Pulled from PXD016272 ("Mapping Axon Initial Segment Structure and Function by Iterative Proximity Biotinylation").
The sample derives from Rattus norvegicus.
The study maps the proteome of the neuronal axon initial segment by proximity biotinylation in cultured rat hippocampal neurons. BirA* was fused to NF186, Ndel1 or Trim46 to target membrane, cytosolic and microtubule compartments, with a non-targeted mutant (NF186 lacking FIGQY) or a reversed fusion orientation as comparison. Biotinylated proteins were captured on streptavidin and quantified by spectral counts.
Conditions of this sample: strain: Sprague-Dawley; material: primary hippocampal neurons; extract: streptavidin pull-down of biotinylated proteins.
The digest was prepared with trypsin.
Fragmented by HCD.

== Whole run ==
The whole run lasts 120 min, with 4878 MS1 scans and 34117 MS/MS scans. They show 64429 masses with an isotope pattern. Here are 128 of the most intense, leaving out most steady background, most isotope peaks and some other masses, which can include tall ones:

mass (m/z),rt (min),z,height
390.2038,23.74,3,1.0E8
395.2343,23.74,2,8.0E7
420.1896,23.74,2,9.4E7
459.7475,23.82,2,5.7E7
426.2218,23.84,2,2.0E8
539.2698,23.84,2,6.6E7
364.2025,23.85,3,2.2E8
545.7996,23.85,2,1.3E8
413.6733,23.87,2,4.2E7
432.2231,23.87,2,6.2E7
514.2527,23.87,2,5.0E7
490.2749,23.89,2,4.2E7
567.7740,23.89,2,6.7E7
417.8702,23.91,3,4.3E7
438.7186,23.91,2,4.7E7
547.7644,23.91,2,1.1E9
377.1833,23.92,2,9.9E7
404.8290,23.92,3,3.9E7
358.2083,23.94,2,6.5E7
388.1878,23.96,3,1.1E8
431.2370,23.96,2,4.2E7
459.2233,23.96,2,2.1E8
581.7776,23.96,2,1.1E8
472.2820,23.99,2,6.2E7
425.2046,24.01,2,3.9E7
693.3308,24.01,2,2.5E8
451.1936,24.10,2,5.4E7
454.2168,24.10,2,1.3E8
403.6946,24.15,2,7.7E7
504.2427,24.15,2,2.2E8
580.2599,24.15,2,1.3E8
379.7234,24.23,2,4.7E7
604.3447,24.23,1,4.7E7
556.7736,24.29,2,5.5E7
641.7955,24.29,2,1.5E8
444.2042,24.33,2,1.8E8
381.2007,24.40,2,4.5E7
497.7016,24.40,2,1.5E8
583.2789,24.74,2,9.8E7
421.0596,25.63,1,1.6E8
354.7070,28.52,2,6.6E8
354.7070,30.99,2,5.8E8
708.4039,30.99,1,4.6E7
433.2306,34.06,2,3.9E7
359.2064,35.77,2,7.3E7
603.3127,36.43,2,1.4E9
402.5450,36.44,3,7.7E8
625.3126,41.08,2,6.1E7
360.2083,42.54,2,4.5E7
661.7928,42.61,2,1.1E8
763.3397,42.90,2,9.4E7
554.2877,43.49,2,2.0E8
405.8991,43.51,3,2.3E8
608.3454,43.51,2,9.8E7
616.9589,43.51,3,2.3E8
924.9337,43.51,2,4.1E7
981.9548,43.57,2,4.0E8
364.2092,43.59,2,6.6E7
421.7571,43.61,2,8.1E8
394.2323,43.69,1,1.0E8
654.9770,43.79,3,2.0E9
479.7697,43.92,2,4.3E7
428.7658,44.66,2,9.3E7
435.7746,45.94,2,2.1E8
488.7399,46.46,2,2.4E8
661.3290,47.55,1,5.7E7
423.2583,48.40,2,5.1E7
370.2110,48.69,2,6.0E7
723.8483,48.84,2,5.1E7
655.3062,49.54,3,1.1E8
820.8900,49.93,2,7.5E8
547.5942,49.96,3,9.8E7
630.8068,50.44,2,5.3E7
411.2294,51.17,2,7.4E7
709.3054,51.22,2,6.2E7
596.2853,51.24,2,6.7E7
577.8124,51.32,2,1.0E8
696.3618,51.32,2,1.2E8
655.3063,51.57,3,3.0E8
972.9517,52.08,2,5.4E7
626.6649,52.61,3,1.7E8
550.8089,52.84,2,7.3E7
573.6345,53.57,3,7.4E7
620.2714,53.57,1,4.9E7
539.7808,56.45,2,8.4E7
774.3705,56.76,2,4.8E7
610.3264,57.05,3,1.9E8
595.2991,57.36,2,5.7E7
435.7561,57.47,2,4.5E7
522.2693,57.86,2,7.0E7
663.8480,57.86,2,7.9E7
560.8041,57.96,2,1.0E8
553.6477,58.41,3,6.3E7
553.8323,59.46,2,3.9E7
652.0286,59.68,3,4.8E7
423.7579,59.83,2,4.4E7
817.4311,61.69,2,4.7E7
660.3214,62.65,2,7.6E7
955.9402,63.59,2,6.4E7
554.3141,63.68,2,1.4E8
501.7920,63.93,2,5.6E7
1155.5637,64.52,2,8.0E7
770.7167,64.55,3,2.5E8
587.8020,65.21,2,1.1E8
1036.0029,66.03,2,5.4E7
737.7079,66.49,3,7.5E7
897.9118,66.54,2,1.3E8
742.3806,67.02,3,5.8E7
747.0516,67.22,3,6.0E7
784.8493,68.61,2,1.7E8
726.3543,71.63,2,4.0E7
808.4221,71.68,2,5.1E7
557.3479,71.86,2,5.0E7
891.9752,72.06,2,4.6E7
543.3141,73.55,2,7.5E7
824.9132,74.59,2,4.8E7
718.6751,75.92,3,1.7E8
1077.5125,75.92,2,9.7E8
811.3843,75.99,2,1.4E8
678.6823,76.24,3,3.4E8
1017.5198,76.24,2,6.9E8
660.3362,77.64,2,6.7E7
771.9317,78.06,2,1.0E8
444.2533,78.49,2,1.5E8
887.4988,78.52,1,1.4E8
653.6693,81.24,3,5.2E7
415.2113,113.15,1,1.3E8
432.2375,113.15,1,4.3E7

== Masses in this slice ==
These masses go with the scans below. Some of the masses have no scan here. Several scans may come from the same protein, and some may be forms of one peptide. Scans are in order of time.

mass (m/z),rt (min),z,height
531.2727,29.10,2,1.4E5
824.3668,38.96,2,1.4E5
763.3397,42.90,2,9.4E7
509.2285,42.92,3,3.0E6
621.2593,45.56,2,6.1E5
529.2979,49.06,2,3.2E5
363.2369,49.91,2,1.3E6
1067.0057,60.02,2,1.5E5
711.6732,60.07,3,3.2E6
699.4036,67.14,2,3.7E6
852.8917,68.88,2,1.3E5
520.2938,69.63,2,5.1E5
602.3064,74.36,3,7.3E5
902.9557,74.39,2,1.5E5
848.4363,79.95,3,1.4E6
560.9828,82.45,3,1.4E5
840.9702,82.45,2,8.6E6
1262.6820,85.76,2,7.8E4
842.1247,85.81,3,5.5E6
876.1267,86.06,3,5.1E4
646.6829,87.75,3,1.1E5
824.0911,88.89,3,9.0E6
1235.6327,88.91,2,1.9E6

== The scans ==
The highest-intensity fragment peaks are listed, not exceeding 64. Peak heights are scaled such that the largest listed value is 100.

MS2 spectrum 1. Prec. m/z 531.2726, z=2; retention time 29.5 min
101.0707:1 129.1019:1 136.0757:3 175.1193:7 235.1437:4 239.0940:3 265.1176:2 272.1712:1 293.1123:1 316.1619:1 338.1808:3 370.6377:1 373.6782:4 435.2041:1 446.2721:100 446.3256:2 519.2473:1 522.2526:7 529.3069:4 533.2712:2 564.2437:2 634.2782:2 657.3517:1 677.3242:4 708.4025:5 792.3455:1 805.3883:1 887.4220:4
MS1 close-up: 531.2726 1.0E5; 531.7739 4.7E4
Likeliest peptide: KQQIEMER - 90%
What each peak is:
mz,ion
175.1193,y1
677.3242,y5
887.4220,b7
564.2437,y4
435.2041,y3
805.3883,y6
101.0707,immonium Q

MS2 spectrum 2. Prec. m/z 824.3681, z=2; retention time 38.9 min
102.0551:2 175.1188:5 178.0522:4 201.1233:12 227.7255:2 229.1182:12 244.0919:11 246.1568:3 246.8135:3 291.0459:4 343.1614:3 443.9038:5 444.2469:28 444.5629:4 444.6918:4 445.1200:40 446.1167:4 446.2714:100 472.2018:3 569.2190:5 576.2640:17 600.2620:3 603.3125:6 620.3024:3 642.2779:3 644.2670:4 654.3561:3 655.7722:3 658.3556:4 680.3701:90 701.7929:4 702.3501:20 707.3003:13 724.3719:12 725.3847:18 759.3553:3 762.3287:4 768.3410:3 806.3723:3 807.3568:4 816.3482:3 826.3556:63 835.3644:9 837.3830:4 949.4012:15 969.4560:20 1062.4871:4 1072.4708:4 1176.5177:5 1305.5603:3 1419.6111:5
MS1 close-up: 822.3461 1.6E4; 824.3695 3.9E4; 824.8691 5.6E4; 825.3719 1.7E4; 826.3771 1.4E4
Likeliest peptide: VENENLNQMGDQEK - 99%
What each peak is:
mz,ion
576.2640,y5
949.4012,y8
707.3003,y6
201.1233,a2
229.1182,b2
835.3644,y7
1176.5177,y10
569.2190,b5-NH3
1419.6111,y12
701.7929,y12-NH3^2
1072.4708,b9
1062.4871,y9
1305.5603,y11
472.2018,b4
343.1614,b3
102.0551,immonium E

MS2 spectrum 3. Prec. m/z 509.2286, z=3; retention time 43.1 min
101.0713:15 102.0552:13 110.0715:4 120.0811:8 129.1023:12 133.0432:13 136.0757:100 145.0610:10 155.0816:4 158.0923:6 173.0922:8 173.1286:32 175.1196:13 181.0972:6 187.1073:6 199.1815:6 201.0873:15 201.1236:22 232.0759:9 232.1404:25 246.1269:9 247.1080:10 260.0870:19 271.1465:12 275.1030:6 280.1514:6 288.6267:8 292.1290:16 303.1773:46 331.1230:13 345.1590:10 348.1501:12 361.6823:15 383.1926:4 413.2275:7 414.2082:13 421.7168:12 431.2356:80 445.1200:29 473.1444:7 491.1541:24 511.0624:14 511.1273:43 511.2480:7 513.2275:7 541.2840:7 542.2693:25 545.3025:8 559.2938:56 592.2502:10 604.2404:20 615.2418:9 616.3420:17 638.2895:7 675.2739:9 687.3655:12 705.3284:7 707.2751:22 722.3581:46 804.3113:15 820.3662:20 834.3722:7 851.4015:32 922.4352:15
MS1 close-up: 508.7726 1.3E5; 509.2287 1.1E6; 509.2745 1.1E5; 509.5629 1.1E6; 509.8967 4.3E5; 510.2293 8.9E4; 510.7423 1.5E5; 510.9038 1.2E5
Likeliest peptide: SGDAC[Carbamidomethyl]IAEYQQAGR - 99%
What each peak is:
mz,ion
136.0757,immonium Y
431.2356,y4
559.2938,y5
303.1773,y3
722.3581,y6
851.4015,y7
542.2693,y5-NH3
232.1404,y2
491.1541,b5
604.2404,b6
260.0870,b3
292.1290,internal-YQ
804.3113,b8
361.6823,y6^2
101.0713,immonium Q
922.4352,y8
201.0873,internal-AE
175.1196,y1
331.1230,b4
414.2082,y4-NH3
102.0552,immonium E
133.0432,immonium C(cam)
345.1590,internal-AC[Carbamidomethyl]I
145.0610,b2
675.2739,b7
232.0759,internal-AC[Carbamidomethyl]
173.0922,internal-AE-CO
413.2275,y4-H2O
834.3722,y7-NH3
473.1444,b5-H2O
705.3284,y6-NH3
280.1514,y5^2
158.0923,y1-NH3

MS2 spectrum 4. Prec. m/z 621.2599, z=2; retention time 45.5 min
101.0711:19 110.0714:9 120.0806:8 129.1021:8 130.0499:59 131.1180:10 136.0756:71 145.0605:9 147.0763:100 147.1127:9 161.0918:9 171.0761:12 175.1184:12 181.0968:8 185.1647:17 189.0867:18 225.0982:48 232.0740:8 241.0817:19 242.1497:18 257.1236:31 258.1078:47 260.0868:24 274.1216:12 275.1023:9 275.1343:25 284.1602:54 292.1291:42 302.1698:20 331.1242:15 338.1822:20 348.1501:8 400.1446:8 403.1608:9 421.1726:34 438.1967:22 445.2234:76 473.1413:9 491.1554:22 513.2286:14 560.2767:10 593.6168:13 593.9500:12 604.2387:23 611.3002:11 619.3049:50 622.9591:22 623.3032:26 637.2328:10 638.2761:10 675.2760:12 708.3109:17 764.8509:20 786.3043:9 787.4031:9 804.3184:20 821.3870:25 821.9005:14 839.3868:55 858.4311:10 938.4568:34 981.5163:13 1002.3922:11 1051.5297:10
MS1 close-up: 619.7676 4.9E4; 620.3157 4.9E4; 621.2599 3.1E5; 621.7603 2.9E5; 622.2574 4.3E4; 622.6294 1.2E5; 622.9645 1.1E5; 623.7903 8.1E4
Compared with scan 3, the neutral mass is about 284.16 Da lighter. Recurring here: that scan's b2, b3, b4, b5, b6, b7 and b8. Shifted by that mass: scan 3's y4 to 147.0763 (y1 here), y5 to 275.1343 (y2 here), y6 to 438.1967 (y3 here), y8 to 638.2761 (y5 here).
Likeliest peptide: SGDAC[Carbamidomethyl]IAEYQQ - 99%
What each peak is:
mz,ion
147.0763,y1
136.0756,immonium Y
130.0499,y1-NH3
258.1078,y2-NH3
421.1726,y3-NH3
257.1236,y2-H2O
275.1343,y2
260.0868,b3
604.2387,b6
438.1967,y3
491.1554,b5
804.3184,b8
101.0711,immonium Q
331.1242,b4
675.2760,b7
638.2761,y5
786.3043,b8-H2O
145.0605,b2
473.1413,b5-H2O

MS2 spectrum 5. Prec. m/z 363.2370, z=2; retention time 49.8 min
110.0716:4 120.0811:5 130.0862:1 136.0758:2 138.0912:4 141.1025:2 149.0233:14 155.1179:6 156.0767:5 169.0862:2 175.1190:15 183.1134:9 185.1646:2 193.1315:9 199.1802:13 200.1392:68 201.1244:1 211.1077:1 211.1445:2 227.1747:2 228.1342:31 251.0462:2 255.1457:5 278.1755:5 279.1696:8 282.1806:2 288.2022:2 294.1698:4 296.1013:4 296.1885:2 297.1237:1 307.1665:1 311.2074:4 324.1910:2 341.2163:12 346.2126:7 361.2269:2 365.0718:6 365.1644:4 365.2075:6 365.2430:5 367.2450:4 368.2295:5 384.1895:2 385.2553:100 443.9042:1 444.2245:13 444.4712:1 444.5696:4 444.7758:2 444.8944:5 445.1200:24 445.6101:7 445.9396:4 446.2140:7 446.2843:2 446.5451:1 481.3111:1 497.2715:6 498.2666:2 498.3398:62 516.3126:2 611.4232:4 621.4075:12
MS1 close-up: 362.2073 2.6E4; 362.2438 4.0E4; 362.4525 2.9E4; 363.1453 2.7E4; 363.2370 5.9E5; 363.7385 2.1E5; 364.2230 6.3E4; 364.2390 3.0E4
Likeliest peptide: GAVIPIR - 90%
What each peak is:
mz,ion
385.2553,y3
200.1392,a3
498.3398,y4
228.1342,b3
175.1190,y1
341.2163,b4
368.2295,y3-NH3
367.2450,y3-H2O
211.1445,internal-IP
288.2022,y2
481.3111,y4-NH3

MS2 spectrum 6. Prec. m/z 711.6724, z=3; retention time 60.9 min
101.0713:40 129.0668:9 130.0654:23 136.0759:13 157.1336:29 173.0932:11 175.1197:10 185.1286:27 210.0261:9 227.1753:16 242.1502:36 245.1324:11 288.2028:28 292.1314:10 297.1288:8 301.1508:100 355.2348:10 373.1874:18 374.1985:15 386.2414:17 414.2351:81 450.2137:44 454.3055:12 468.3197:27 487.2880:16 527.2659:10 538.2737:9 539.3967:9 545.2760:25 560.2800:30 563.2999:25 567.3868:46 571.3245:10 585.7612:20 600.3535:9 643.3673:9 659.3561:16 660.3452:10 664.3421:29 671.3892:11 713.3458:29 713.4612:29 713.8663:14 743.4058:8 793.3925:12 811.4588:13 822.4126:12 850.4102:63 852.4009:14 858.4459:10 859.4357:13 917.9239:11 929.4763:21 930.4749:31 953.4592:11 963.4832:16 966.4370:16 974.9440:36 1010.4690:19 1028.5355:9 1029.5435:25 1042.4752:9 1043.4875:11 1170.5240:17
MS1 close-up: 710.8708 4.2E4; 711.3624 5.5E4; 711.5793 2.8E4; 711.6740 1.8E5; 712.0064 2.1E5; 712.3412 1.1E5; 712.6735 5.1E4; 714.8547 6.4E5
Likeliest peptide: LANGEFHSGEQLGETLGMSR - 99%
What each peak is:
mz,ion
850.4102,y8
450.2137,y4
101.0713,immonium Q
974.9440,y18^2
664.3421,y6
157.1336,a2
185.1286,b2
545.2760,y5-H2O
563.2999,y5
585.7612,b11^2
1010.4690,y19^2
1170.5240,b11
963.4832,y9
966.4370,y18-NH3^2
793.3925,y7
917.9239,y17^2
1043.4875,b10 13C
175.1197,y1
1042.4752,b10

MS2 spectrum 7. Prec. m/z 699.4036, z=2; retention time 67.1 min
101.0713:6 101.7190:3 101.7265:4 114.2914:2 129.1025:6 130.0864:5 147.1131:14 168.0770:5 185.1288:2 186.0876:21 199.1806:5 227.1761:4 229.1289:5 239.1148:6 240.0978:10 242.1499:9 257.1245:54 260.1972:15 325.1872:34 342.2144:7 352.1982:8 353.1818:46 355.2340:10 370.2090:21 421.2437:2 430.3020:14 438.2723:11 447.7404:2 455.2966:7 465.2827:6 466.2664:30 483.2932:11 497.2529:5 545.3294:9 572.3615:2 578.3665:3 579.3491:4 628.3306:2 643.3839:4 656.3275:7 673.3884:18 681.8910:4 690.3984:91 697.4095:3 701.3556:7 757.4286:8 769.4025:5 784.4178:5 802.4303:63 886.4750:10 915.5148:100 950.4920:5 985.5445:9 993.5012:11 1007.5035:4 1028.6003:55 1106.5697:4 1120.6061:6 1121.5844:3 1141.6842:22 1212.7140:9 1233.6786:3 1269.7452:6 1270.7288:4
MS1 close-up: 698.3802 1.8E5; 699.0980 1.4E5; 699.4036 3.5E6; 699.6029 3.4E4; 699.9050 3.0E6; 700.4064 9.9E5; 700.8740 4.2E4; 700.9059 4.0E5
Likeliest peptide: QGALLLEQDGIIK - 99%
What each peak is:
mz,ion
915.5148,y8
690.3984,parent-H2O^2
802.4303,y7
1028.6003,y9
257.1245,b3
353.1818,b4-NH3
466.2664,b5-NH3
1141.6842,y10
186.0876,b2
370.2090,b4
673.3884,y6
260.1972,y2
147.1131,y1
430.3020,y4
483.2932,b5
240.0978,b3-NH3
355.2340,internal-GALL
242.1499,internal-GAL
545.3294,y5
1212.7140,y11
352.1982,b4-H2O
342.2144,a4
455.2966,a5
1120.6061,b11-H2O
465.2827,b5-H2O
129.1025,y1-H2O
1269.7452,y12
239.1148,b3-H2O
101.0713,a1
168.0770,b2-H2O
199.1806,internal-LL-CO
130.0864,y1-NH3
950.4920,b9-H2O
784.4178,y7-H2O
229.1289,a3
579.3491,b6-NH3
227.1761,internal-LL
1121.5844,b11-NH3
578.3665,b6-H2O
1233.6786,b12-H2O
185.1288,internal-AL

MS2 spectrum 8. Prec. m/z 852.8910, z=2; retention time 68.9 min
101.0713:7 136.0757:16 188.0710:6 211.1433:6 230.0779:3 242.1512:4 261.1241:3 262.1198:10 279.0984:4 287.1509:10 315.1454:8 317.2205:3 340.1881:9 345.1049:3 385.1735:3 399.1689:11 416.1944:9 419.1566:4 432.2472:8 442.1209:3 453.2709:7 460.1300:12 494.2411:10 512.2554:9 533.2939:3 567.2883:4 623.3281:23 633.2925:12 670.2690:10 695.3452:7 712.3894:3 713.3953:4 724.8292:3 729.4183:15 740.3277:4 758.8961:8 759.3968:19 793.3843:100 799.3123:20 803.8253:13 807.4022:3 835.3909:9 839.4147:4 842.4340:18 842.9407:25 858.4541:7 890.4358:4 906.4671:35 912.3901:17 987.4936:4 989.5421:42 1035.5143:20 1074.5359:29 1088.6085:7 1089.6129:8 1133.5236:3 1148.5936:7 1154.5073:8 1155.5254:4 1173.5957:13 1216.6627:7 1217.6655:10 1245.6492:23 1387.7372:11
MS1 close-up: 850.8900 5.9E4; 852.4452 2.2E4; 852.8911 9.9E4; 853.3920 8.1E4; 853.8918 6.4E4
Likeliest peptide: GGDDDPLELPEGTSFR - 99%
What each peak is:
mz,ion
793.3843,y7
906.4671,y8
1245.6492,y11
623.3281,y11^2
1035.5143,y9
799.3123,b8
912.3901,b9
460.1300,b5
670.2690,b7
340.1881,internal-PLE
1148.5936,y10
453.2709,internal-PLEL
567.2883,y5
385.1735,internal-PEGT
230.0779,b3
345.1049,b4
442.1209,b5-H2O

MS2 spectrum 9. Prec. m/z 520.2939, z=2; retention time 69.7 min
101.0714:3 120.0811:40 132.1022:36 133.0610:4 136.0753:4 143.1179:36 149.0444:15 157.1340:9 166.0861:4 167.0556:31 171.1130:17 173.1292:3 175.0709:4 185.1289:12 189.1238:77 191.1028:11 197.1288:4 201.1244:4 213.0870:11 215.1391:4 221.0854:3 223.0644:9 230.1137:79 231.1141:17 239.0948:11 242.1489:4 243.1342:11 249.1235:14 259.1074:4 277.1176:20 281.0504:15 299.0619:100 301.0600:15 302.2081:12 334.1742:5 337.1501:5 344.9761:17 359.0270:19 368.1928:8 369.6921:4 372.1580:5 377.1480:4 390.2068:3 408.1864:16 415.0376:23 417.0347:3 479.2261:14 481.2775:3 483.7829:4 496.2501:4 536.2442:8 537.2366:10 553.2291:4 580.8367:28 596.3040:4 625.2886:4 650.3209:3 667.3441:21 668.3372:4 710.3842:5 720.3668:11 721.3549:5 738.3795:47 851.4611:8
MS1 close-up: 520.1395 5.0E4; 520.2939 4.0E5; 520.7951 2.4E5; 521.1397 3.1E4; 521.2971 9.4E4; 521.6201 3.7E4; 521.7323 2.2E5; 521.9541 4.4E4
Likeliest peptide: LEQGPAAAIGL - 99%
What each peak is:
mz,ion
189.1238,y2
738.3795,b8
132.1022,y1
667.3441,b7
171.1130,y2-H2O
302.2081,y3
243.1342,b2
720.3668,b8-H2O
851.4611,b9
721.3549,b8-NH3
710.3842,a8
242.1489,internal-AIG
215.1391,a2
596.3040,b6
101.0714,immonium Q
650.3209,b7-NH3
481.2775,internal-PAAAIG

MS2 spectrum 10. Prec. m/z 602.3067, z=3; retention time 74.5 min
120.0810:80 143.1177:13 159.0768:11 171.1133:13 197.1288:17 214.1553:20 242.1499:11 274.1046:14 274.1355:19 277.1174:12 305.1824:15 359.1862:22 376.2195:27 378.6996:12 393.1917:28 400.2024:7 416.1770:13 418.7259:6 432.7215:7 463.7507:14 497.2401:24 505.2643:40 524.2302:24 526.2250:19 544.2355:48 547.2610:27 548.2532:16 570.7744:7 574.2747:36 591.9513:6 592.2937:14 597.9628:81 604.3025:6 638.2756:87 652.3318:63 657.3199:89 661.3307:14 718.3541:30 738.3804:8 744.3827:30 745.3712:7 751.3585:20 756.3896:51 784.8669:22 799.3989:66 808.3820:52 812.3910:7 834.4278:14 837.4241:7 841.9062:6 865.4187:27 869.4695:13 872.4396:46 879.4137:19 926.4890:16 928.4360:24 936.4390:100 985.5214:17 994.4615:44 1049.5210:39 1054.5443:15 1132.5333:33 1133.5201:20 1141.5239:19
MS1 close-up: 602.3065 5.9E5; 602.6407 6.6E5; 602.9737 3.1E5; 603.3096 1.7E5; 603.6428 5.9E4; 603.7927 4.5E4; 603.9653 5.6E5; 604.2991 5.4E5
Likeliest peptide: TGDAAQIVIGAGINMAM[Oxidation]R - 95% / TGDAAQIVIGAGINM[Oxidation]AMR - 5%
What each peak is (top candidate):
mz,ion
936.4390,y9
657.3199,b7
638.2756,y5
808.3820,y7
756.3896,b8
544.2355,b6
872.4396,y9-CH4SO
1049.5210,y10
574.2747,y5-CH4SO
744.3827,y7-CH4SO
393.1917,y3
524.2302,y4
751.3585,y6
879.4137,y8
526.2250,b6-H2O
985.5214,y10-CH4SO
926.4890,b10
1054.5443,b12
274.1046,b3
869.4695,b9
416.1770,b5
159.0768,b2
242.1499,internal-IGA
738.3804,b8-H2O

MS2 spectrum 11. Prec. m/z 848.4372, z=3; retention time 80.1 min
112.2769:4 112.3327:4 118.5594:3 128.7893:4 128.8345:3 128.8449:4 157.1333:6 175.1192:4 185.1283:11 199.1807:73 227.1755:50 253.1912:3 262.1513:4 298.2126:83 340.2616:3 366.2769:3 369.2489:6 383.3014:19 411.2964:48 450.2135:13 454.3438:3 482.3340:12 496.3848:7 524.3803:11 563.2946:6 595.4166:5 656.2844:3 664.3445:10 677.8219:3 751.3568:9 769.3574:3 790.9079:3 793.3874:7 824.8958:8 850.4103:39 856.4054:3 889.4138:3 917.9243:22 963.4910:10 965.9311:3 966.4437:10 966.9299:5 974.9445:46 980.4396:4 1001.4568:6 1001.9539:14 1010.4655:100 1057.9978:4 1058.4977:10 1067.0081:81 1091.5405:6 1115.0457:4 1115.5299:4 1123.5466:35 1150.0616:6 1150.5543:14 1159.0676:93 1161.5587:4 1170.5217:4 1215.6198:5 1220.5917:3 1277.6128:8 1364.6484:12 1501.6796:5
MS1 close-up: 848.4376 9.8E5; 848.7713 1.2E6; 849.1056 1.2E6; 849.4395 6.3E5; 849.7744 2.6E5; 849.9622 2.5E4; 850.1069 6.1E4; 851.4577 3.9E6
Against scan 6, this peptide measures about 410.29 Da heavier. Shared peaks include scan 6's y5, y6, y7, y8, y9, y17^2, y18^2 and y19^2. Moved by the same mass, divided by the ion's charge: that scan's b2 to 595.4166 (b6 here), b11^2 to 790.9079 (b15^2 here).
Likeliest peptide: LIALLANGEFHSGEQLGETLGMSR - 99%
What each peak is:
mz,ion
1010.4655,y19^2
1159.0676,y22^2
298.2126,b3
1067.0081,y20^2
199.1807,a2
227.1755,b2
411.2964,b4
974.9445,y18^2
850.4103,y8
1123.5466,y21^2
917.9243,y17^2
383.3014,a4
1150.5543,y22-NH3^2
1001.9539,y19-NH3^2
450.2135,y4
1364.6484,y13
185.1283,internal-IA
524.3803,b5
1058.4977,y20-NH3^2
664.3445,y6
963.4910,y9
751.3568,y14^2
824.8958,y15^2
1277.6128,y12
496.3848,a5
793.3874,y7
1150.0616,y22-H2O^2
563.2946,y5
369.2489,internal-ALLA
157.1333,internal-IA-CO
1001.4568,y19-H2O^2
595.4166,b6
1057.9978,y20-H2O^2
175.1192,y1
262.1513,y2
965.9311,y18-H2O^2
889.4138,y16^2
790.9079,b15^2
1220.5917,y11

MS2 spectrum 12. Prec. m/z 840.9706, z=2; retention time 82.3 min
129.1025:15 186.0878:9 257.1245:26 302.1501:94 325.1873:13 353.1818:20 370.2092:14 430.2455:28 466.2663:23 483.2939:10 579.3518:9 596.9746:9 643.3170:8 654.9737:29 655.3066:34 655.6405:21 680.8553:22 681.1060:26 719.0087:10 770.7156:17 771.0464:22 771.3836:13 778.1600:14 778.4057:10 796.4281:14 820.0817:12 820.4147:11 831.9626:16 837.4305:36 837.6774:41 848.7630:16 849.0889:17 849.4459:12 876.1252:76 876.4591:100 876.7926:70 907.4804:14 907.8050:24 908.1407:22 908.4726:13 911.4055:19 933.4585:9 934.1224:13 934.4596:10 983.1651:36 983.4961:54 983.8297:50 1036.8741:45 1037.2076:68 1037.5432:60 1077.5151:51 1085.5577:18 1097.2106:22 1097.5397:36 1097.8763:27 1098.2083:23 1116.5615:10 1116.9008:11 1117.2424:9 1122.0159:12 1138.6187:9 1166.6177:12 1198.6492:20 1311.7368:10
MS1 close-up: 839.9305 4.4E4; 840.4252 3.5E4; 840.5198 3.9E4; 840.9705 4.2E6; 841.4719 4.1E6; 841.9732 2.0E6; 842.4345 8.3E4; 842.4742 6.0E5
Relative to scan 7, the neutral mass is about 283.13 Da heavier. Recurring here: scan 7's b2, b3, b4 and b5. Shifted by that mass: scan 7's y1 to 430.2455 (y3 here), y7 to 1085.5577 (y9 here), y8 to 1198.6492 (y10 here), y9 to 1311.7368 (y11 here).
Likeliest peptide: QGALLLEQDGIIKPW - 99%
What each peak is:
mz,ion
302.1501,y2
430.2455,y3
257.1245,b3
466.2663,b5-NH3
1198.6492,y10
353.1818,b4-NH3
1085.5577,y9
831.9626,parent-H2O^2
370.2092,b4
483.2939,b5
1311.7368,y11
1138.6187,b11
186.0878,b2
579.3518,b6-NH3

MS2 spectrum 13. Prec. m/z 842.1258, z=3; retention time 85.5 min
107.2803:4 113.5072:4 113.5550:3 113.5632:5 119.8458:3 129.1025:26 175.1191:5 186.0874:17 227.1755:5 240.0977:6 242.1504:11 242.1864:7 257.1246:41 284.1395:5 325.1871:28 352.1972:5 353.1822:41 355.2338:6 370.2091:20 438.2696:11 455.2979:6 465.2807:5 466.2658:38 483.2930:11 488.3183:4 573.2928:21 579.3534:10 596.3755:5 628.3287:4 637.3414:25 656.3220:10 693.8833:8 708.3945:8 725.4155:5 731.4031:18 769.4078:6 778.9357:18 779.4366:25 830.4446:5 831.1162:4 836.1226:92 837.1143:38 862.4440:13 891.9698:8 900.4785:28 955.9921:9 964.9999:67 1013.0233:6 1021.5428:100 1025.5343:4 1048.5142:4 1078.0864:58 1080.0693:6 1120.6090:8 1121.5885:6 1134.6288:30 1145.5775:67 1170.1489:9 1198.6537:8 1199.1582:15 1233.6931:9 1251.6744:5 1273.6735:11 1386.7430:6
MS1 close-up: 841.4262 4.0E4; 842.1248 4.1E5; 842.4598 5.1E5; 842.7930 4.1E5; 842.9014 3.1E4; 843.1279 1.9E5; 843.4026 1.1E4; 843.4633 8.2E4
Relative to scan 12, the neutral mass is about 843.43 Da heavier. The peaks in common include scan 12's b2, b3, b4 and b5. Shifted by that mass: scan 12's y2 to 1145.5775 (y10 here), y3 to 1273.6735 (y11 here).
Likeliest peptide: QGALLLEQDGIIKPWMGGEISLR - 99%
What each peak is:
mz,ion
1021.5428,y18^2
836.1226,parent-H2O^3
1145.5775,y10
964.9999,y17^2
1078.0864,y19^2
257.1246,b3
353.1822,b4-NH3
466.2658,b5-NH3
1134.6288,y20^2
900.4785,y16^2
779.4366,y14^2 13C
637.3414,y11^2
573.2928,y10^2
370.2091,b4
778.9357,y14^2
731.4031,y7
186.0874,b2
1199.1582,y22^2 13C
862.4440,y8
1273.6735,y11
483.2930,b5
242.1504,internal-GAL
579.3534,b6-NH3
955.9921,y17-H2O^2
1170.1489,y21^2
1233.6931,b12-H2O
891.9698,y16-NH3^2
708.3945,b7-NH3
1120.6090,b11-H2O
1198.6537,y22^2
693.8833,y12^2
242.1864,internal-IK
355.2338,internal-GALL
455.2979,a5
1013.0233,y18-NH3^2
1121.5885,b11-NH3
240.0977,b3-NH3
465.2807,b5-H2O
596.3755,b6
725.4155,b7
352.1972,b4-H2O
227.1755,internal-LL
284.1395,internal-PW
175.1191,y1
488.3183,y4
628.3287,y11-H2O^2
1025.5343,b10

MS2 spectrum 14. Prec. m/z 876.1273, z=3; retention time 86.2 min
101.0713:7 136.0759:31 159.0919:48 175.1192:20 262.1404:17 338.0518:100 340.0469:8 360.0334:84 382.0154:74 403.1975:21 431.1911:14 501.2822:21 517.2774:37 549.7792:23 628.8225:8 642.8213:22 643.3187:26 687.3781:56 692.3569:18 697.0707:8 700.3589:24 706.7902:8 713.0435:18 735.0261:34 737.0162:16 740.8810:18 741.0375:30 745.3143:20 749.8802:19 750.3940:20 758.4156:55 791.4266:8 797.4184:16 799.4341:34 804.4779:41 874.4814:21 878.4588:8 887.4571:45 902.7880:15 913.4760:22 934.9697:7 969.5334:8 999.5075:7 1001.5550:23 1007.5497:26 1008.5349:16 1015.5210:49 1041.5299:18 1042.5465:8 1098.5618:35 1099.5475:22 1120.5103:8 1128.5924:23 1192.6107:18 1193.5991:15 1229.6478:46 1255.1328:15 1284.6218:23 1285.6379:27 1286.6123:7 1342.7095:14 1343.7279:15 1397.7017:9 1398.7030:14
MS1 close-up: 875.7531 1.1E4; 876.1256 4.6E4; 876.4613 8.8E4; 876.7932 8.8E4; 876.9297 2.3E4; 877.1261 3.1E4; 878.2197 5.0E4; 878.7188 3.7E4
Likeliest peptide: RVEESVVNQGWITLQEAGINLDR - 99%
What each peak is:
mz,ion
687.3781,y6
758.4156,y7
1015.5210,y9
159.0919,immonium W
1229.6478,y11
887.4571,y8
517.2774,y4
1098.5618,b10
799.4341,b7
643.3187,b11^2 13C
700.3589,b6
1128.5924,y10
549.7792,b10^2
1284.6218,b11
913.4760,b8
642.8213,b11^2
175.1192,y1
749.8802,b13^2
1041.5299,b9
740.8810,b13-H2O^2
797.4184,b14-H2O^2
1342.7095,y12
1398.7030,b12 13C
1397.7017,b12
934.9697,b16^2
101.0713,immonium Q

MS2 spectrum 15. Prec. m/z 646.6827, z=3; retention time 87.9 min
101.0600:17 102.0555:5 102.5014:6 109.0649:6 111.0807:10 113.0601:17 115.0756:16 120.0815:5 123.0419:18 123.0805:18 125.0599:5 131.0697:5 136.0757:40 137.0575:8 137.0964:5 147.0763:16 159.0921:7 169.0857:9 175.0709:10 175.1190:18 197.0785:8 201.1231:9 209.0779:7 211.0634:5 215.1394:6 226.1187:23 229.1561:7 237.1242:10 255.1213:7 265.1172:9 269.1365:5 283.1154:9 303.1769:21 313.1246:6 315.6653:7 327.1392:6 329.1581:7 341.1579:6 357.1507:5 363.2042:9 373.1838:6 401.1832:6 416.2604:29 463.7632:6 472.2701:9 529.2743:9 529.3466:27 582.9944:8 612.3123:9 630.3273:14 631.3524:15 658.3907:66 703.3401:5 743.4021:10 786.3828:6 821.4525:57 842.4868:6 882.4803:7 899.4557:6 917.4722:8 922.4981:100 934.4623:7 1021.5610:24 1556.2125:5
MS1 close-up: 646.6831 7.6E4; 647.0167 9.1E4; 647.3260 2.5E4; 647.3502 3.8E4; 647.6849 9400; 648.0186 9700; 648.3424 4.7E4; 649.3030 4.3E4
Likeliest peptide: SSPQFGVTLVTYELLQR - 99%
What each peak is:
mz,ion
922.4981,y7
658.3907,y5
821.4525,y6
136.0757,immonium Y
416.2604,y3
529.3466,y4
1021.5610,y8
226.1187,internal-PQ
303.1769,y2
175.1190,y1
147.0763,a2
630.3273,internal-PQFGVT
175.0709,b2
237.1242,internal-TY-CO
201.1231,internal-VT
265.1172,internal-TY
529.2743,internal-PQFGV
917.4722,b9
882.4803,y15^2
215.1394,internal-TL
786.3828,b8-H2O
899.4557,b9-H2O
373.1838,internal-PQF
102.0555,immonium E
703.3401,b7
120.0815,immonium F

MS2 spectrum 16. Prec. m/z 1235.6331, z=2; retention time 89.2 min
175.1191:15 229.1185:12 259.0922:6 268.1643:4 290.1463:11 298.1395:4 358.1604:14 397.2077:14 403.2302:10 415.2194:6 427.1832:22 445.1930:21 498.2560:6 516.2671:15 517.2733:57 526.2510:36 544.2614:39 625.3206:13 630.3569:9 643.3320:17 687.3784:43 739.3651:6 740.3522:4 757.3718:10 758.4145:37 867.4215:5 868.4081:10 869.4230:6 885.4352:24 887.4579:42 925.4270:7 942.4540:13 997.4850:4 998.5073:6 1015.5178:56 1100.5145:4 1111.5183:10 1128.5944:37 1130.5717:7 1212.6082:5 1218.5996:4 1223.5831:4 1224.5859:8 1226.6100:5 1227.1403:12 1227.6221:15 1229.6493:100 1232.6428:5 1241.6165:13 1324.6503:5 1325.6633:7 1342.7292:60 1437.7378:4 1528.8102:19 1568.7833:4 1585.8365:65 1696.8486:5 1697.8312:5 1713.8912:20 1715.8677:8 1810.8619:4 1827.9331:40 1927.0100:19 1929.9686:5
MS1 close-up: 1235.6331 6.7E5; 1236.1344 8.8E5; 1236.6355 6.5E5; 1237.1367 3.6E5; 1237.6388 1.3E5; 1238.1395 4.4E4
Relative to scan 14, the neutral mass is about 156.11 Da lighter. Shared peaks include that scan's y4, y6, y7, y8, y9, y10, y11 and y12. Shifted by that mass: that scan's b6 to 544.2614 (b5 here), b7 to 643.3320 (b6 here), b8 to 757.3718 (b7 here), b9 to 885.4352 (b8 here), b10 to 942.4540 (b9 here).
Likeliest peptide: VEESVVNQGWITLQEAGINLDR - 99%
What each peak is:
mz,ion
1229.6493,y11
1585.8365,y14
1342.7292,y12
517.2733,y4
1015.5178,y9
687.3784,y6
887.4579,y8
1827.9331,y16
544.2614,b5
758.4145,y7
1128.5944,y10
526.2510,b5-H2O
885.4352,b8
427.1832,b4-H2O
445.1930,b4
1713.8912,y15
1528.8102,y13
1927.0100,y17
643.3320,b6
175.1191,y1
516.2671,a5
358.1604,b3
942.4540,b9
625.3206,b6-H2O
1241.6165,b11
229.1185,b2
290.1463,y2
757.3718,b7
868.4081,b8-NH3
403.2302,y3
630.3569,y5
1224.5859,b11-NH3
925.4270,b9-NH3
1325.6633,b12-H2O 13C
739.3651,b7-H2O
259.0922,internal-EE
415.2194,internal-ESVV
867.4215,b8-H2O
1324.6503,b12-H2O
740.3522,b7-NH3
1437.7378,b13-H2O

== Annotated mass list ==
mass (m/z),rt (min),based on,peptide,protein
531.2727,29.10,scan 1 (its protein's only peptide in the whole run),KQQIEMER,Bptf (rests on one peptide)
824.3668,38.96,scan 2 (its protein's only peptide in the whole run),VENENLNQMGDQEK,Gpr158 (rests on one peptide)
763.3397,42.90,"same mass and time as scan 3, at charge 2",SGDAC[Carbamidomethyl]IAEYQQAGR,"birA of Escherichia coli, a contaminant"
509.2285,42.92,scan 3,SGDAC[Carbamidomethyl]IAEYQQAGR,"birA of Escherichia coli, a contaminant"
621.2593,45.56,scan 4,SGDAC[Carbamidomethyl]IAEYQQ,"birA of Escherichia coli, a contaminant"
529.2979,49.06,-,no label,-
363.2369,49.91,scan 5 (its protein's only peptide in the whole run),GAVIPIR,Mat2a (rests on one peptide)
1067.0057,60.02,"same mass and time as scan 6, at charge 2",LANGEFHSGEQLGETLGMSR,"birA of Escherichia coli, a contaminant"
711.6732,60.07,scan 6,LANGEFHSGEQLGETLGMSR,"birA of Escherichia coli, a contaminant"
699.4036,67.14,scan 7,QGALLLEQDGIIK,"birA of Escherichia coli, a contaminant"
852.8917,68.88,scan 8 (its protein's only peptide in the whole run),GGDDDPLELPEGTSFR,Purg (rests on one peptide)
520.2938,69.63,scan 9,LEQGPAAAIGL,"birA of Escherichia coli, a contaminant"
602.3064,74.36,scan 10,TGDAAQIVIGAGINMAM[Oxidation]R (site uncertain),"birA of Escherichia coli, a contaminant"
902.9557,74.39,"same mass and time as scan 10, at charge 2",TGDAAQIVIGAGINMAM[Oxidation]R (site uncertain),"birA of Escherichia coli, a contaminant"
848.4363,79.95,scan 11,LIALLANGEFHSGEQLGETLGMSR,"birA of Escherichia coli, a contaminant"
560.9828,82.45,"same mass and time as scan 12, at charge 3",QGALLLEQDGIIKPW,"birA of Escherichia coli, a contaminant"
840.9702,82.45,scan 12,QGALLLEQDGIIKPW,"birA of Escherichia coli, a contaminant"
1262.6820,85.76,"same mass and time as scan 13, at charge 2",QGALLLEQDGIIKPWMGGEISLR,"birA of Escherichia coli, a contaminant"
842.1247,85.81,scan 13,QGALLLEQDGIIKPWMGGEISLR,"birA of Escherichia coli, a contaminant"
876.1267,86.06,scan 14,RVEESVVNQGWITLQEAGINLDR,"birA of Escherichia coli, a contaminant"
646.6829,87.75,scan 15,SSPQFGVTLVTYELLQR,Slc25a12
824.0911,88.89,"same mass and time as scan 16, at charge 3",VEESVVNQGWITLQEAGINLDR,"birA of Escherichia coli, a contaminant"
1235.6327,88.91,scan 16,VEESVVNQGWITLQEAGINLDR,"birA of Escherichia coli, a contaminant"

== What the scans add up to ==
- Scans 3, 4, 6, 7, 9, 10, 11, 12, 13, 14 and 16: 11 peptides of Bifunctional ligase/repressor BirA (birA, P06709, Escherichia coli), a common contaminant. These scans cover residues 10-33, 103-116, 139-149, 195-235 and 295-317 of its 321 residues.